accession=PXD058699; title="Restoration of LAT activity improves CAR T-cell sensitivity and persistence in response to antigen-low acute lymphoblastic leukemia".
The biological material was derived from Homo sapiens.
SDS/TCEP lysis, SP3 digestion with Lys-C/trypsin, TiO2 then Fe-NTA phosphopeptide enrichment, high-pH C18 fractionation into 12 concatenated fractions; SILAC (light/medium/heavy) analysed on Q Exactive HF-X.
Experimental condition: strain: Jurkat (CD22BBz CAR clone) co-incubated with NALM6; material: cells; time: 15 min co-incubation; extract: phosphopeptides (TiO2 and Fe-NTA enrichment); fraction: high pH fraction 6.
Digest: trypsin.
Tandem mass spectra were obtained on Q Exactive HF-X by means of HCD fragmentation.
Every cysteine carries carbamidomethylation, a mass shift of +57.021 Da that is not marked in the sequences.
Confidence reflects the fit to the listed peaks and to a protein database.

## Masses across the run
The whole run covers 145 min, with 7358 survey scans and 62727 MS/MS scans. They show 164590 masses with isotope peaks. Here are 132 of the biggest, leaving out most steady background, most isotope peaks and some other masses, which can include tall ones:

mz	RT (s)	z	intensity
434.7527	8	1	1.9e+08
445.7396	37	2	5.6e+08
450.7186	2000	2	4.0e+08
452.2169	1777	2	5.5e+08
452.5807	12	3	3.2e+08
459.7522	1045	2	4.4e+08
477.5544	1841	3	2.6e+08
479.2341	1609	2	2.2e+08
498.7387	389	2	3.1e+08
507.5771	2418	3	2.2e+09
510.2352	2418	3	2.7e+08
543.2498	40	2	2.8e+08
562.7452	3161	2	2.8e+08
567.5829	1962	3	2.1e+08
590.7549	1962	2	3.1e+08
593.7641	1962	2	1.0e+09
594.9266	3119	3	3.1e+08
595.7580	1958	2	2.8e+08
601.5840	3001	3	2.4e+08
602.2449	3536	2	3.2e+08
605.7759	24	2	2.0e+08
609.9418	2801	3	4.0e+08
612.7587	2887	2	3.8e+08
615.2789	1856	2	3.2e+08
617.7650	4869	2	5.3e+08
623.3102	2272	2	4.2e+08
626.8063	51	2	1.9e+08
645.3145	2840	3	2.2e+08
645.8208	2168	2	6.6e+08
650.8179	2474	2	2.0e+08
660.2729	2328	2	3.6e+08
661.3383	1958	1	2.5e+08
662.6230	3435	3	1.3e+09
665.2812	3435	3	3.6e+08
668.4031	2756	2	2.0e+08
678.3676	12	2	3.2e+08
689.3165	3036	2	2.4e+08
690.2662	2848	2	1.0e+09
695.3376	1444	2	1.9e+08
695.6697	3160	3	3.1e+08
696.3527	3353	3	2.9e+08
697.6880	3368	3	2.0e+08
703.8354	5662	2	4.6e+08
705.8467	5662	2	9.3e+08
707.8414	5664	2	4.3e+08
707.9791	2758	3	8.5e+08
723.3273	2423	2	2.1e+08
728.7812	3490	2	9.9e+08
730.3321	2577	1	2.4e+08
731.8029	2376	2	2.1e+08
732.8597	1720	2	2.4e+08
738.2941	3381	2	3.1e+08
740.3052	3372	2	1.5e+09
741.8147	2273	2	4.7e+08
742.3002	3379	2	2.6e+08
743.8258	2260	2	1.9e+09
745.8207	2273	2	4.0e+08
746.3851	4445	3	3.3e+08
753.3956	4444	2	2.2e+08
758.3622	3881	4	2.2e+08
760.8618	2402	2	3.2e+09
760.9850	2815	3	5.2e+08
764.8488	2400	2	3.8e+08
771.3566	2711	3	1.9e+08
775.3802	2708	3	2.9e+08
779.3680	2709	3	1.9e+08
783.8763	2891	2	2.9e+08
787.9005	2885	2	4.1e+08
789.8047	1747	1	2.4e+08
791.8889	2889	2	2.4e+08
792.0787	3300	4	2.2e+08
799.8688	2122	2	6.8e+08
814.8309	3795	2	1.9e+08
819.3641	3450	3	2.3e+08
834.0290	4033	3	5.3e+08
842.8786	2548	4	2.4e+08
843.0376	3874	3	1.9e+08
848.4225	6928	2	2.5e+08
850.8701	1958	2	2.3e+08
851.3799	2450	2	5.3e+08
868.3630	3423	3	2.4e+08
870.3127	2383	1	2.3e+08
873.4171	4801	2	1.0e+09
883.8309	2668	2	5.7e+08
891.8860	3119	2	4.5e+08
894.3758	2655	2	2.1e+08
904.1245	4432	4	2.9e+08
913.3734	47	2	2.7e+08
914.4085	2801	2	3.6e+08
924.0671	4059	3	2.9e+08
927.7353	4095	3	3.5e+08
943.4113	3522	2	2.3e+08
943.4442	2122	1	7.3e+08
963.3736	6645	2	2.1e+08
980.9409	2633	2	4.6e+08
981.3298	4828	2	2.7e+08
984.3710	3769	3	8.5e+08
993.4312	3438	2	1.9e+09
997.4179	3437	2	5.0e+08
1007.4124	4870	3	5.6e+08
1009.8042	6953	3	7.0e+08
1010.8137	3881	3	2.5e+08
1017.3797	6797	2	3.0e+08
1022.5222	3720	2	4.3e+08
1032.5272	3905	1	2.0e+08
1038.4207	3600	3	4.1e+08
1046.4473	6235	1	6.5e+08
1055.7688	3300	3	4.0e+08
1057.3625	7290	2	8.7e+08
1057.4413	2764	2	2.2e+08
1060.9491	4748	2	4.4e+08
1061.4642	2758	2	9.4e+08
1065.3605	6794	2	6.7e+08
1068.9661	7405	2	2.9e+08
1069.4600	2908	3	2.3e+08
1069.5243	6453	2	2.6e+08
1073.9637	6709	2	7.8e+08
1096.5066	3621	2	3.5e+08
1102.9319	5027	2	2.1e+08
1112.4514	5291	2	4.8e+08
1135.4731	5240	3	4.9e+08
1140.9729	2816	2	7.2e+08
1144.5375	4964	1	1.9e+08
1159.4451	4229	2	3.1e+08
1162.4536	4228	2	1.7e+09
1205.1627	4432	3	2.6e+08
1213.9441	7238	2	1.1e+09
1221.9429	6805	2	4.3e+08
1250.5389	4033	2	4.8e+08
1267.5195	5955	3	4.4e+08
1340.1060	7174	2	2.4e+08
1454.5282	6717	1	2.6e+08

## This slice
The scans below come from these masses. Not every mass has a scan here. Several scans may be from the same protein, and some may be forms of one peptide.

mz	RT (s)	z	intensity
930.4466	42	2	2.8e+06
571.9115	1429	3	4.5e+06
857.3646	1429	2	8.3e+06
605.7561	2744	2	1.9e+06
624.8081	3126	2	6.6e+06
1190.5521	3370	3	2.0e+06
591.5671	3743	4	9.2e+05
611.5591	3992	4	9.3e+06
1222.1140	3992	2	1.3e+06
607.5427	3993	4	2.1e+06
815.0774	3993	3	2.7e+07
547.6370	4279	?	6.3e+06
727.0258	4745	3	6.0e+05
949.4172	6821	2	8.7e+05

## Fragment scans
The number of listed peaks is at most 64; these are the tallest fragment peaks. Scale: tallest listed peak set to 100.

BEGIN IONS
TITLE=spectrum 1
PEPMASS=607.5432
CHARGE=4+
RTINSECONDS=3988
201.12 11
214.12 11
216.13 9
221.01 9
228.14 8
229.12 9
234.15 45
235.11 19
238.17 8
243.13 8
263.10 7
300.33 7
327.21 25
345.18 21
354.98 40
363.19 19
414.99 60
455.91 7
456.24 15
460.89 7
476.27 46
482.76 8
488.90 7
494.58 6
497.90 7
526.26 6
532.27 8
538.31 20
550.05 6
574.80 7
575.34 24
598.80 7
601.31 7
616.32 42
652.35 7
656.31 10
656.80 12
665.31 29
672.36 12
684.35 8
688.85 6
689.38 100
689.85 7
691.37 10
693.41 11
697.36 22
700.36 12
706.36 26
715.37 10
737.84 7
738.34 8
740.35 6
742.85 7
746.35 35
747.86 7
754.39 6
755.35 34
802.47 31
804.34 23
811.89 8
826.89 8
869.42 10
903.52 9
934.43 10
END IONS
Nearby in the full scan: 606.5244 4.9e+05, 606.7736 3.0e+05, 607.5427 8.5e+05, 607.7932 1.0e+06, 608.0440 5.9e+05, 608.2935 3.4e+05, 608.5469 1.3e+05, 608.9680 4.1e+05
Fragment assignments: 234.15 = y2 +SK, 363.19 = y3 +E, 476.27 = y4 +L, 575.34 = y5 +V, 689.38 = y6 +N, 802.47 = y7 +I, 903.52 = y8 +T, 538.31 = b5, 652.35 = b6 +N, 216.13 = y2-H2O, 345.18 = y3-H2O, 672.36 = y6-NH3, 482.76 = b9-H3PO4^2, 574.80 = b11-H3PO4^2, 665.31 = b12-H3PO4^2, 804.34 = b14-H2O^2, 214.12 = int. NV, 228.14 = int. IN, 243.13 = int. LE, 456.24 = int. NVLE
Hits:
1. GRLPNNSS[+79.9663]RPST[+79.9663]PTINVLESK: toss-up
2. GRLPNNS[+79.9663]SRPST[+79.9663]PTINVLESK: toss-up
3. GRLPNNSS[+79.9663]RPS[+79.9663]TPTINVLESK: long shot
4. GRLPNNS[+79.9663]SRPS[+79.9663]TPTINVLESK: long shot
From: Histone-lysine N-methyltransferase EZH2 (EZH2, Q15910)

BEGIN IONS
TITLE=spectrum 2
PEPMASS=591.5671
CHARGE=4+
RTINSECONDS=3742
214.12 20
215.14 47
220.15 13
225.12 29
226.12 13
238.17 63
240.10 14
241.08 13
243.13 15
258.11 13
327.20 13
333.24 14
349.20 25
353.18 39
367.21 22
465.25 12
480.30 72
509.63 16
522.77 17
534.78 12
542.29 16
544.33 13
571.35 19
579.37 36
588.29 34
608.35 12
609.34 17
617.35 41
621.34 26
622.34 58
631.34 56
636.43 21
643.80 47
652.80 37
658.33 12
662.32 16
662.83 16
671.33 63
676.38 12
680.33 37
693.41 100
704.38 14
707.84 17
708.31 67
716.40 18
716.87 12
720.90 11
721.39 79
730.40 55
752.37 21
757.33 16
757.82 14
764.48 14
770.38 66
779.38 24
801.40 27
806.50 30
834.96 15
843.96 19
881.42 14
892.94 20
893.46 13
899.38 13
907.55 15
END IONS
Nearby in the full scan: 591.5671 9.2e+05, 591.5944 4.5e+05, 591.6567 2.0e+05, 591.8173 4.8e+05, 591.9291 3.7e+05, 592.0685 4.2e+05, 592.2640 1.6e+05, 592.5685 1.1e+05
Fragment assignments: 238.17 = y2 +SK[+4.0251], 367.21 = y3 +E, 480.30 = y4 +L, 579.37 = y5 +V, 693.41 = y6 +N, 806.50 = y7 +I, 907.55 = y8 +T, 220.15 = b2 +GR[+6.0201], 333.24 = b3 +L, 544.33 = b5 +PN, 680.33 = b12^2, 779.38 = b14^2 +PT, 892.94 = b16^2 +IN, 349.20 = y3-H2O, 676.38 = y6-NH3, 801.40 = y14-NH3^2, 631.34 = b12-H3PO4^2, 671.33 = b12-H2O^2, 730.40 = b14-H3PO4^2, 770.38 = b14-H2O^2, 843.96 = b16-H3PO4^2, 214.12 = int. NV, 215.14 = int. TI, 225.12 = int. LE-H2O, 243.13 = int. LE, 327.20 = int. INV
Hits:
1. GR[+6.0201]LPNNSS[+79.9663]R[+6.0201]PSTPTINVLESK[+4.0251]: long shot
2. GR[+6.0201]LPNNS[+79.9663]SR[+6.0201]PSTPTINVLESK[+4.0251]: long shot
3. GR[+6.0201]LPNNSSR[+6.0201]PST[+79.9663]PTINVLESK[+4.0251]: long shot
4. GR[+6.0201]LPNNSSR[+6.0201]PS[+79.9663]TPTINVLESK[+4.0251]: long shot
From: Histone-lysine N-methyltransferase EZH2 (EZH2, Q15910)

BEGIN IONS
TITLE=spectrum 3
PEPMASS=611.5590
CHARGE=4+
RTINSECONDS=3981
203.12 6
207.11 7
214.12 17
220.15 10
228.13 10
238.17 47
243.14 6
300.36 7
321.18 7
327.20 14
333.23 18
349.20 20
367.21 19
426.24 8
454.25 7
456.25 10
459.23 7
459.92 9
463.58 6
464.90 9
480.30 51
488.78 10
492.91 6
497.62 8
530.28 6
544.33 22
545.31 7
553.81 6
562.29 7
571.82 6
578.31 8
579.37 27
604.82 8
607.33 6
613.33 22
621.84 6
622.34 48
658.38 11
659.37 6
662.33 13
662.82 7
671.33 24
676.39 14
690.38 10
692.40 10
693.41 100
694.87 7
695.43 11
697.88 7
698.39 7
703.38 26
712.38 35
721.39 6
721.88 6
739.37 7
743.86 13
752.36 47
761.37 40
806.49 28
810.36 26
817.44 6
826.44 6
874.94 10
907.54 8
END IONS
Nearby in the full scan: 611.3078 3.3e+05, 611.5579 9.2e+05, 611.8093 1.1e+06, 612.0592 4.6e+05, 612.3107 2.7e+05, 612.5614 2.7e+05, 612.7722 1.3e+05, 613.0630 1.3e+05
Fragment assignments: 238.17 = y2 +SK[+4.0251], 367.21 = y3 +E, 480.30 = y4 +L, 579.37 = y5 +V, 693.41 = y6 +N, 806.49 = y7 +I, 907.54 = y8 +T, 220.15 = b2 +GR[+6.0201], 333.23 = b3 +L, 544.33 = b5 +PN, 658.38 = b6 +N, 349.20 = y3-H2O, 676.39 = y6-NH3, 203.12 = b2-NH3, 321.18 = b6-NH3^2, 488.78 = b9-H3PO4^2, 671.33 = b12-H3PO4^2, 810.36 = b14-H2O^2, 214.12 = int. NV, 228.13 = int. IN, 243.14 = int. LE, 327.20 = int. INV, 456.25 = int. NVLE
Hits:
1. GR[+6.0201]LPNNSS[+79.9663]R[+6.0201]PST[+79.9663]PTINVLESK[+4.0251]: long shot
2. GR[+6.0201]LPNNS[+79.9663]SR[+6.0201]PST[+79.9663]PTINVLESK[+4.0251]: long shot
3. GR[+6.0201]LPNNSS[+79.9663]R[+6.0201]PS[+79.9663]TPTINVLESK[+4.0251]: long shot
4. GR[+6.0201]LPNNS[+79.9663]SR[+6.0201]PS[+79.9663]TPTINVLESK[+4.0251]: long shot
From: Histone-lysine N-methyltransferase EZH2 (EZH2, Q15910)

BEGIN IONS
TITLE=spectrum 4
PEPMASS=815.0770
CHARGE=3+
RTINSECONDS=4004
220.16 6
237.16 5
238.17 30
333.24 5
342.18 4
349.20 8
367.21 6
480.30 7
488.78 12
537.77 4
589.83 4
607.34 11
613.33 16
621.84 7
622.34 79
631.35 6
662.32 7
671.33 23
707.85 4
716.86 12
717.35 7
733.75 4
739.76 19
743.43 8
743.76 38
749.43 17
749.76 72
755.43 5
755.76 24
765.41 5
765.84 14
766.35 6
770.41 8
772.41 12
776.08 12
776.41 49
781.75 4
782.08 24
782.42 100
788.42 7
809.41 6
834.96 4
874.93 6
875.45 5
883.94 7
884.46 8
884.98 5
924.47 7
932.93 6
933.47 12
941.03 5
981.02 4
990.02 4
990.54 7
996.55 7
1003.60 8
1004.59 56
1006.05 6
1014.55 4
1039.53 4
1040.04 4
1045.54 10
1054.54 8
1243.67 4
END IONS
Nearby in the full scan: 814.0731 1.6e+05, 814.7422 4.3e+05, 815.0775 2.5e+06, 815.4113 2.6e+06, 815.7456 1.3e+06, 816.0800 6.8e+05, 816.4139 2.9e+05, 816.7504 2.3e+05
Fragment assignments: 238.17 = y2 +SK[+4.0251], 367.21 = y3 +E, 480.30 = y4 +L, 1004.59 = y9, 333.24 = b3 +GR[+6.0201]L, 537.77 = b9^2, 932.93 = b16^2, 220.16 = y2-H2O, 349.20 = y3-H2O, 488.78 = b9-H3PO4^2, 671.33 = b12-H3PO4^2, 883.94 = b16-H3PO4^2, 933.47 = b17-H3PO4^2, 990.02 = b18-H3PO4^2, 1054.54 = b19-H3PO4^2, 782.42 = parent-H3PO4^3, 809.41 = parent-NH3^3
Hits:
1. GR[+6.0201]LPNNS[+79.9663]SR[+6.0201]PST[+79.9663]PTINVLESK[+4.0251]: toss-up
2. GR[+6.0201]LPNNSS[+79.9663]R[+6.0201]PST[+79.9663]PTINVLESK[+4.0251]: long shot
3. GR[+6.0201]LPNNS[+79.9663]SR[+6.0201]PS[+79.9663]TPTINVLESK[+4.0251]: long shot
4. GR[+6.0201]LPNNSS[+79.9663]R[+6.0201]PS[+79.9663]TPTINVLESK[+4.0251]: long shot
From: Histone-lysine N-methyltransferase EZH2 (EZH2, Q15910)

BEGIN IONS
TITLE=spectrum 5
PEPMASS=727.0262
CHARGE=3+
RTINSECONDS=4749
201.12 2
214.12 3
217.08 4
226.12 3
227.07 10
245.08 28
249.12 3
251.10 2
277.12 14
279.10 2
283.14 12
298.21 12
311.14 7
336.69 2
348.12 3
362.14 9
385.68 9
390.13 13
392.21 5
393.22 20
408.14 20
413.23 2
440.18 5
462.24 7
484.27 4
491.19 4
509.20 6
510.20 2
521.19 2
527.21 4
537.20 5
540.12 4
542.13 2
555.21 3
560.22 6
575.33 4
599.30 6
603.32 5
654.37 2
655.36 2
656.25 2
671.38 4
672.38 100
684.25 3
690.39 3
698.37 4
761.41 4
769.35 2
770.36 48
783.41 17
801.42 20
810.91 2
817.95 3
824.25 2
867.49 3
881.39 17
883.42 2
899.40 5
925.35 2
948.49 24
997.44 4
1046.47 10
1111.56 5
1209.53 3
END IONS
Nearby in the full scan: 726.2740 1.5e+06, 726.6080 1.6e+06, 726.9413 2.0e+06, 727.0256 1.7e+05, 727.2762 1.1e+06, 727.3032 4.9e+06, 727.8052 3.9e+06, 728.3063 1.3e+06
Fragment assignments: 348.12 = b3 +SME, 761.41 = y16-H3PO4^2, 817.95 = y17-H3PO4^2, 867.49 = y18-H3PO4^2
Hits:
1. SMEVLSITDAGGGGS[+79.9663]PVPTR[+6.0201]R[+6.0201]: toss-up
2. SMEVLSITDAGGGGSPVPT[+79.9663]R[+6.0201]R[+6.0201]: long shot
3. SMEVLS[+79.9663]ITDAGGGGSPVPTR[+6.0201]R[+6.0201]: long shot
From: Serine/threonine-protein kinase BRSK1 (BRSK1, Q8TDC3), if the peptide is right

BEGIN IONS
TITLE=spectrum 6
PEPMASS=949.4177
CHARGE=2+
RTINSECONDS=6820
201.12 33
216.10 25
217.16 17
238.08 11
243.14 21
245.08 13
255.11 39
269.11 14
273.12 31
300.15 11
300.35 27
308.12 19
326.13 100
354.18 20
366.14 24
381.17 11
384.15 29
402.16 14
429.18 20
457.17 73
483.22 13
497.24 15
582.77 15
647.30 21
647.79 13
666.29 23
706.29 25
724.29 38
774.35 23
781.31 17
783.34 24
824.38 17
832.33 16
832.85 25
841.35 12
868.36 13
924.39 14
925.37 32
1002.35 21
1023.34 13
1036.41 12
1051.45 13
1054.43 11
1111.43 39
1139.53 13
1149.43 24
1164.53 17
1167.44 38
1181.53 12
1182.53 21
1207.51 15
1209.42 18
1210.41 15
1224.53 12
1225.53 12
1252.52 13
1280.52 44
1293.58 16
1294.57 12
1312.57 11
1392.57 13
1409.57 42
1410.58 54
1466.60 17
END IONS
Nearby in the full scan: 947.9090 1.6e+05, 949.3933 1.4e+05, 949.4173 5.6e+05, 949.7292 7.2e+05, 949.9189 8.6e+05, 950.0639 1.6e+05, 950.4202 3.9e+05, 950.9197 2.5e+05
Fragment assignments: 217.16 = y2 +VV, 326.13 = b3 +GMH, 457.17 = b4 +M, 1167.44 = b10, 1280.52 = b11 +L, 1409.57 = b12 +E, 1466.60 = b13 +G, 841.35 = b15^2 +NT, 308.12 = b3-H2O, 724.29 = b7-H3PO4, 1002.35 = b9-H2O, 1149.43 = b10-H2O, 1182.53 = b11-H3PO4, 832.33 = b15-H2O^2, 429.18 = a4, 1252.52 = a11, 255.11 = int. GNT-H2O, 273.12 = int. GNT, 300.15 = int. LEG, 402.16 = int. EGNT, 1410.58 = b12+i
Hits:
1. GMHMPTS[+79.9663]PTFLEGNTVV: very likely
2. GMHMPT[+79.9663]SPTFLEGNTVV: long shot
From: Sphingosine 1-phosphate receptor 2 (S1PR2, O95136)

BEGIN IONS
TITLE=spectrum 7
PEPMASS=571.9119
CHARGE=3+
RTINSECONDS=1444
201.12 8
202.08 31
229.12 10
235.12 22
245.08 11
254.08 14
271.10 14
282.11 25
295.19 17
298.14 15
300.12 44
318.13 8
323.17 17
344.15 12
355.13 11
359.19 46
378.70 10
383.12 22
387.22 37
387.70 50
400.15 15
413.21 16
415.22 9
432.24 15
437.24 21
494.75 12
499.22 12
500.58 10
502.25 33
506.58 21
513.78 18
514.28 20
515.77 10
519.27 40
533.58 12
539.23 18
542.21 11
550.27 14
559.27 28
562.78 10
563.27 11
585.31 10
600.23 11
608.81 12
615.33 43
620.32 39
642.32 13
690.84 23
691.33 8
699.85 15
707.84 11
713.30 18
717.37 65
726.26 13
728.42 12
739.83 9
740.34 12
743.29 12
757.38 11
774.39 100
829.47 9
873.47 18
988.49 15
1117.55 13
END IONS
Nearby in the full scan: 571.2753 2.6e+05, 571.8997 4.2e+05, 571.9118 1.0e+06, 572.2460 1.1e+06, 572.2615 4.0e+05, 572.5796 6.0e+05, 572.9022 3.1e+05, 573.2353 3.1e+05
Fragment assignments: 295.19 = y2 +NR[+6.0201], 432.24 = y3 +H, 519.27 = y4 +S, 620.32 = y5 +T, 717.37 = y6 +P, 359.19 = y6^2, 774.39 = y7 +G, 387.70 = y7^2, 873.47 = y8 +V, 437.24 = y8^2, 988.49 = y9 +D, 494.75 = y9^2, 1117.55 = y10 +E, 559.27 = y10^2, 608.81 = y11^2 +V, 202.08 = b2 +SN, 502.25 = y4-NH3, 757.38 = y7-NH3, 378.70 = y7-H2O^2, 550.27 = y10-H2O^2, 707.84 = y13-H3PO4^2, 271.10 = b3-H3PO4, 400.15 = b4-H3PO4, 499.22 = b5-H3PO4, 743.29 = b7-H3PO4, 201.12 = int. EV-CO, 229.12 = int. EV, 245.08 = int. ED, 344.15 = int. VED
Hits:
1. SNS[+79.9663]EVEDVGPTSHNR[+6.0201]: near certain
From: Probable ATP-dependent RNA helicase DDX10 (DDX10, Q13206)

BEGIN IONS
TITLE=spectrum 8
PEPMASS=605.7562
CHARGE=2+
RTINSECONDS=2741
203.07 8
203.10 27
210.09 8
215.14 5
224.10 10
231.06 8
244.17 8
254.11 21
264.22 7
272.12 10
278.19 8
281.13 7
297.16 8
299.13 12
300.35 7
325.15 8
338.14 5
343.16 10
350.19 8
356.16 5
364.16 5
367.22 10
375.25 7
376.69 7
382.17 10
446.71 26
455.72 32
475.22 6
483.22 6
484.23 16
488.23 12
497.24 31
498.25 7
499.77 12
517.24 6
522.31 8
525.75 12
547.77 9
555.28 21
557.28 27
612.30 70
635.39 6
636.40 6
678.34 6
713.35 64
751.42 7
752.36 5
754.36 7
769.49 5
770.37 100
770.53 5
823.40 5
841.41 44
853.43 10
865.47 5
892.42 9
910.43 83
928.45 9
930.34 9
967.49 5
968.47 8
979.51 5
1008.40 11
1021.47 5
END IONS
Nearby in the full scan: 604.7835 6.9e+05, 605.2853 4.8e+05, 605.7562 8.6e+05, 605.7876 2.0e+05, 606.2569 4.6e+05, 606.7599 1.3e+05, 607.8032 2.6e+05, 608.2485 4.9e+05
Fragment assignments: 367.22 = y2 +WR[+6.0201], 555.28 = y4 +GM, 612.30 = y5 +G, 713.35 = y6 +T, 770.37 = y7 +G, 841.41 = y8 +A, 1008.40 = y9 +S[+79.9663], 203.10 = b2 +TT, 350.19 = y2-NH3, 752.36 = y7-H2O, 376.69 = y7-H2O^2, 823.40 = y8-H2O, 910.43 = y9-H3PO4, 455.72 = y9-H3PO4^2, 272.12 = b3-H3PO4, 343.16 = b4-H3PO4
Hits:
1. TTS[+79.9663]AGTGGMWR[+6.0201]: near certain
From: Protein transport protein Sec61 subunit beta (SEC61B, P60468)

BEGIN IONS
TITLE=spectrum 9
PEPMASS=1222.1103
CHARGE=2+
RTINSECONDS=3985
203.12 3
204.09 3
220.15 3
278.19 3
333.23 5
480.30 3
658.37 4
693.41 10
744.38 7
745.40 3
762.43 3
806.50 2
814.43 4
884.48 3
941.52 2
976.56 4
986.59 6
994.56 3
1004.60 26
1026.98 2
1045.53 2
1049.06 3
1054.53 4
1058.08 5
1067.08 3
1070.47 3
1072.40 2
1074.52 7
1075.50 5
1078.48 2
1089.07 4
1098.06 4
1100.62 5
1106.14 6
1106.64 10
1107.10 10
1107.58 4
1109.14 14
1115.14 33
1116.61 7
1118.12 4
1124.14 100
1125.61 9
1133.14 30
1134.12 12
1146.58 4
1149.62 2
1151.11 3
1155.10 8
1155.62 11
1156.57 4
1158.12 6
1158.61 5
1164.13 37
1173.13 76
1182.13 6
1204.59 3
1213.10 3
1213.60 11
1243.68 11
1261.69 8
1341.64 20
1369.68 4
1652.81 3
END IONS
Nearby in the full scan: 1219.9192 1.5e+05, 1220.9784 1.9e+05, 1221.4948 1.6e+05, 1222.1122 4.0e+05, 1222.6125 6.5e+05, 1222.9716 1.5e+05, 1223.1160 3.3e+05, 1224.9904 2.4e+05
Fragment assignments: 480.30 = y4, 693.41 = y6 +NV, 806.50 = y7 +I, 1004.60 = y9 +PT, 1369.68 = y12 +PST[+79.9663], 220.15 = b2 +GR[+6.0201], 333.23 = b3 +L, 658.37 = b6 +PNN, 745.40 = b7 +S, 1074.52 = b9 +S[+79.9663]R[+6.0201], 986.59 = y9-H2O, 203.12 = b2-NH3, 814.43 = b8-H3PO4, 976.56 = b9-H3PO4, 1341.64 = b12-H3PO4, 1652.81 = b15-H3PO4, 1054.53 = b19-H3PO4^2, 1098.06 = b20-H3PO4^2, 1173.13 = parent-H3PO4^2, 1213.10 = parent-H2O^2, 1213.60 = parent-NH3^2
Hits:
1. GR[+6.0201]LPNNSS[+79.9663]R[+6.0201]PST[+79.9663]PTINVLESK[+4.0251]: likely
2. GR[+6.0201]LPNNSS[+79.9663]R[+6.0201]PS[+79.9663]TPTINVLESK[+4.0251]: long shot
3. GR[+6.0201]LPNNSSR[+6.0201]PS[+79.9663]T[+79.9663]PTINVLESK[+4.0251]: long shot
4. GR[+6.0201]LPNNS[+79.9663]SR[+6.0201]PST[+79.9663]PTINVLESK[+4.0251]: long shot
From: Histone-lysine N-methyltransferase EZH2 (EZH2, Q15910)

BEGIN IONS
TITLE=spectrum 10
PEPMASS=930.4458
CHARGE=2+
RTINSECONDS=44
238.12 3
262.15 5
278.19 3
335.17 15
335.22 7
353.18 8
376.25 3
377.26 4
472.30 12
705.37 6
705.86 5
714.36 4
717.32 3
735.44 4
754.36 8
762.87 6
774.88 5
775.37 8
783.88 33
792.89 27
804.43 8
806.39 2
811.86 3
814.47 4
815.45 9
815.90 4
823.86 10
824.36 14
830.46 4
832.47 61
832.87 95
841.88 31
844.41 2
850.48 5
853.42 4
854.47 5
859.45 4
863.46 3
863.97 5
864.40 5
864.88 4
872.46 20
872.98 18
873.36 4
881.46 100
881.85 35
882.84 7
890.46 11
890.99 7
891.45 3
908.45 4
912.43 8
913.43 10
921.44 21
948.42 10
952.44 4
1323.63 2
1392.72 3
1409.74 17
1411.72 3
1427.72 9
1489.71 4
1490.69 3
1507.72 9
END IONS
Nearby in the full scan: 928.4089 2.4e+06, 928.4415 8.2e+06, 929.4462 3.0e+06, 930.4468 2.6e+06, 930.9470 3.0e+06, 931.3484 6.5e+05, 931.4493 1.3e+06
Fragment assignments: 335.22 = y3 +PSK[+4.0251], 952.44 = y9, 1323.63 = y13, 1507.72 = y15 +PS, 754.36 = y15^2, 853.42 = y17^2 +PT, 353.18 = b4, 908.45 = b10, 811.86 = b17^2, 854.47 = y9-H3PO4, 1409.74 = y15-H3PO4, 1489.71 = y15-H2O, 1490.69 = y15-NH3, 705.37 = y15-H3PO4^2, 804.43 = y17-H3PO4^2, 844.41 = y17-H2O^2, 335.17 = b4-H2O, 714.36 = b16-H3PO4^2, 806.39 = b18-H3PO4^2, 881.46 = parent-H3PO4^2, 921.44 = parent-H2O^2
Hits:
1. PGPTPSGTNVGSSGR[+6.0201]S[+79.9663]PSK[+4.0251]: toss-up
2. PGPTPSGTNVGSS[+79.9663]GR[+6.0201]SPSK[+4.0251]: long shot
3. PGPTPSGTNVGS[+79.9663]SGR[+6.0201]SPSK[+4.0251]: long shot
From: Protein transport protein Sec61 subunit beta (SEC61B, P60468), if the peptide is right

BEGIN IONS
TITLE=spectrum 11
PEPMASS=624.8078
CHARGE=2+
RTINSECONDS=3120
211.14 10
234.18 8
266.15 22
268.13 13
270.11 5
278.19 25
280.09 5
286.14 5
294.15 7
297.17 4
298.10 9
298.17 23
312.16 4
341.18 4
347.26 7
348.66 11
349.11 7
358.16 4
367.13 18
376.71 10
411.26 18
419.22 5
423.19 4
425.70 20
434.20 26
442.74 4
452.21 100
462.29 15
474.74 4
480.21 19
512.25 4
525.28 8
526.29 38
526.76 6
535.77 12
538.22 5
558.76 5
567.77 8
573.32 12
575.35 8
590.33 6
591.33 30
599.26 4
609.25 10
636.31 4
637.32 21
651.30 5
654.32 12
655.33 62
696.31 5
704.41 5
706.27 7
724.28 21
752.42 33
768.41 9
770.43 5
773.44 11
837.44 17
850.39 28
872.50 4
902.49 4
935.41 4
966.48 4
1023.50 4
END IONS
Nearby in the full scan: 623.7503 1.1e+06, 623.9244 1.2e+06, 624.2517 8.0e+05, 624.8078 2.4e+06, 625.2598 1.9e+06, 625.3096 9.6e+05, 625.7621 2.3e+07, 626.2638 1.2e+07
Fragment assignments: 278.19 = y2 +PR[+6.0201], 599.26 = y5 +PGS[+79.9663], 696.31 = y6 +P, 348.66 = y6^2, 850.39 = y8 +PG, 425.70 = y8^2, 286.14 = b3 +STP, 752.42 = y8-H3PO4, 376.71 = y8-H3PO4^2, 268.13 = b3-H2O
Hits:
1. STPLPGPPGS[+79.9663]PR[+6.0201]: toss-up
From: Serine/threonine-protein kinase BRSK1 (BRSK1, Q8TDC3), if the peptide is right

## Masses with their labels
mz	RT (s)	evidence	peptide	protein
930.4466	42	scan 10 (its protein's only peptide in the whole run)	PGPTPSGTNVGSSGR[+6.0201]S[+79.9663]PSK[+4.0251] (uncertain)	SEC61B, if the peptide is right (rests on one peptide)
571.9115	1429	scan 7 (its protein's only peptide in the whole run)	SNS[+79.9663]EVEDVGPTSHNR[+6.0201]	DDX10 (rests on one peptide)
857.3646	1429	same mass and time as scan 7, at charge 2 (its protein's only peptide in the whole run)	SNS[+79.9663]EVEDVGPTSHNR[+6.0201]	DDX10 (rests on one peptide)
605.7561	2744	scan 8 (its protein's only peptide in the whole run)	TTS[+79.9663]AGTGGMWR[+6.0201]	SEC61B (rests on one peptide)
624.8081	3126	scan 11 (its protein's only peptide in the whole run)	STPLPGPPGS[+79.9663]PR[+6.0201] (uncertain)	BRSK1, if the peptide is right (rests on one peptide)
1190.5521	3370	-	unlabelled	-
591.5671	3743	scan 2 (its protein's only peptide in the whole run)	GR[+6.0201]LPNNSS[+79.9663]R[+6.0201]PSTPTINVLESK[+4.0251] (site uncertain)	EZH2 (rests on one peptide)
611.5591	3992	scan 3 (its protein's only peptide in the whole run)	GR[+6.0201]LPNNSS[+79.9663]R[+6.0201]PST[+79.9663]PTINVLESK[+4.0251] (site uncertain)	EZH2 (rests on one peptide)
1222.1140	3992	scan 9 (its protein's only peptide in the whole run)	GR[+6.0201]LPNNSS[+79.9663]R[+6.0201]PST[+79.9663]PTINVLESK[+4.0251] (site uncertain)	EZH2 (rests on one peptide)
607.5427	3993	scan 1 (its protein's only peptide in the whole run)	GRLPNNSS[+79.9663]RPST[+79.9663]PTINVLESK (site uncertain)	EZH2 (rests on one peptide)
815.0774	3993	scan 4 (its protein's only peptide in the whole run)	GR[+6.0201]LPNNS[+79.9663]SR[+6.0201]PST[+79.9663]PTINVLESK[+4.0251] (site uncertain)	EZH2 (rests on one peptide)
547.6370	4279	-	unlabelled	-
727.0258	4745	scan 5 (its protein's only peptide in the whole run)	SMEVLSITDAGGGGS[+79.9663]PVPTR[+6.0201]R[+6.0201] (only a guess)	BRSK1, if the peptide is right (rests on one peptide)
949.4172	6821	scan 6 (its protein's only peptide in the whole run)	GMHMPTS[+79.9663]PTFLEGNTVV (site uncertain)	S1PR2 (rests on one peptide)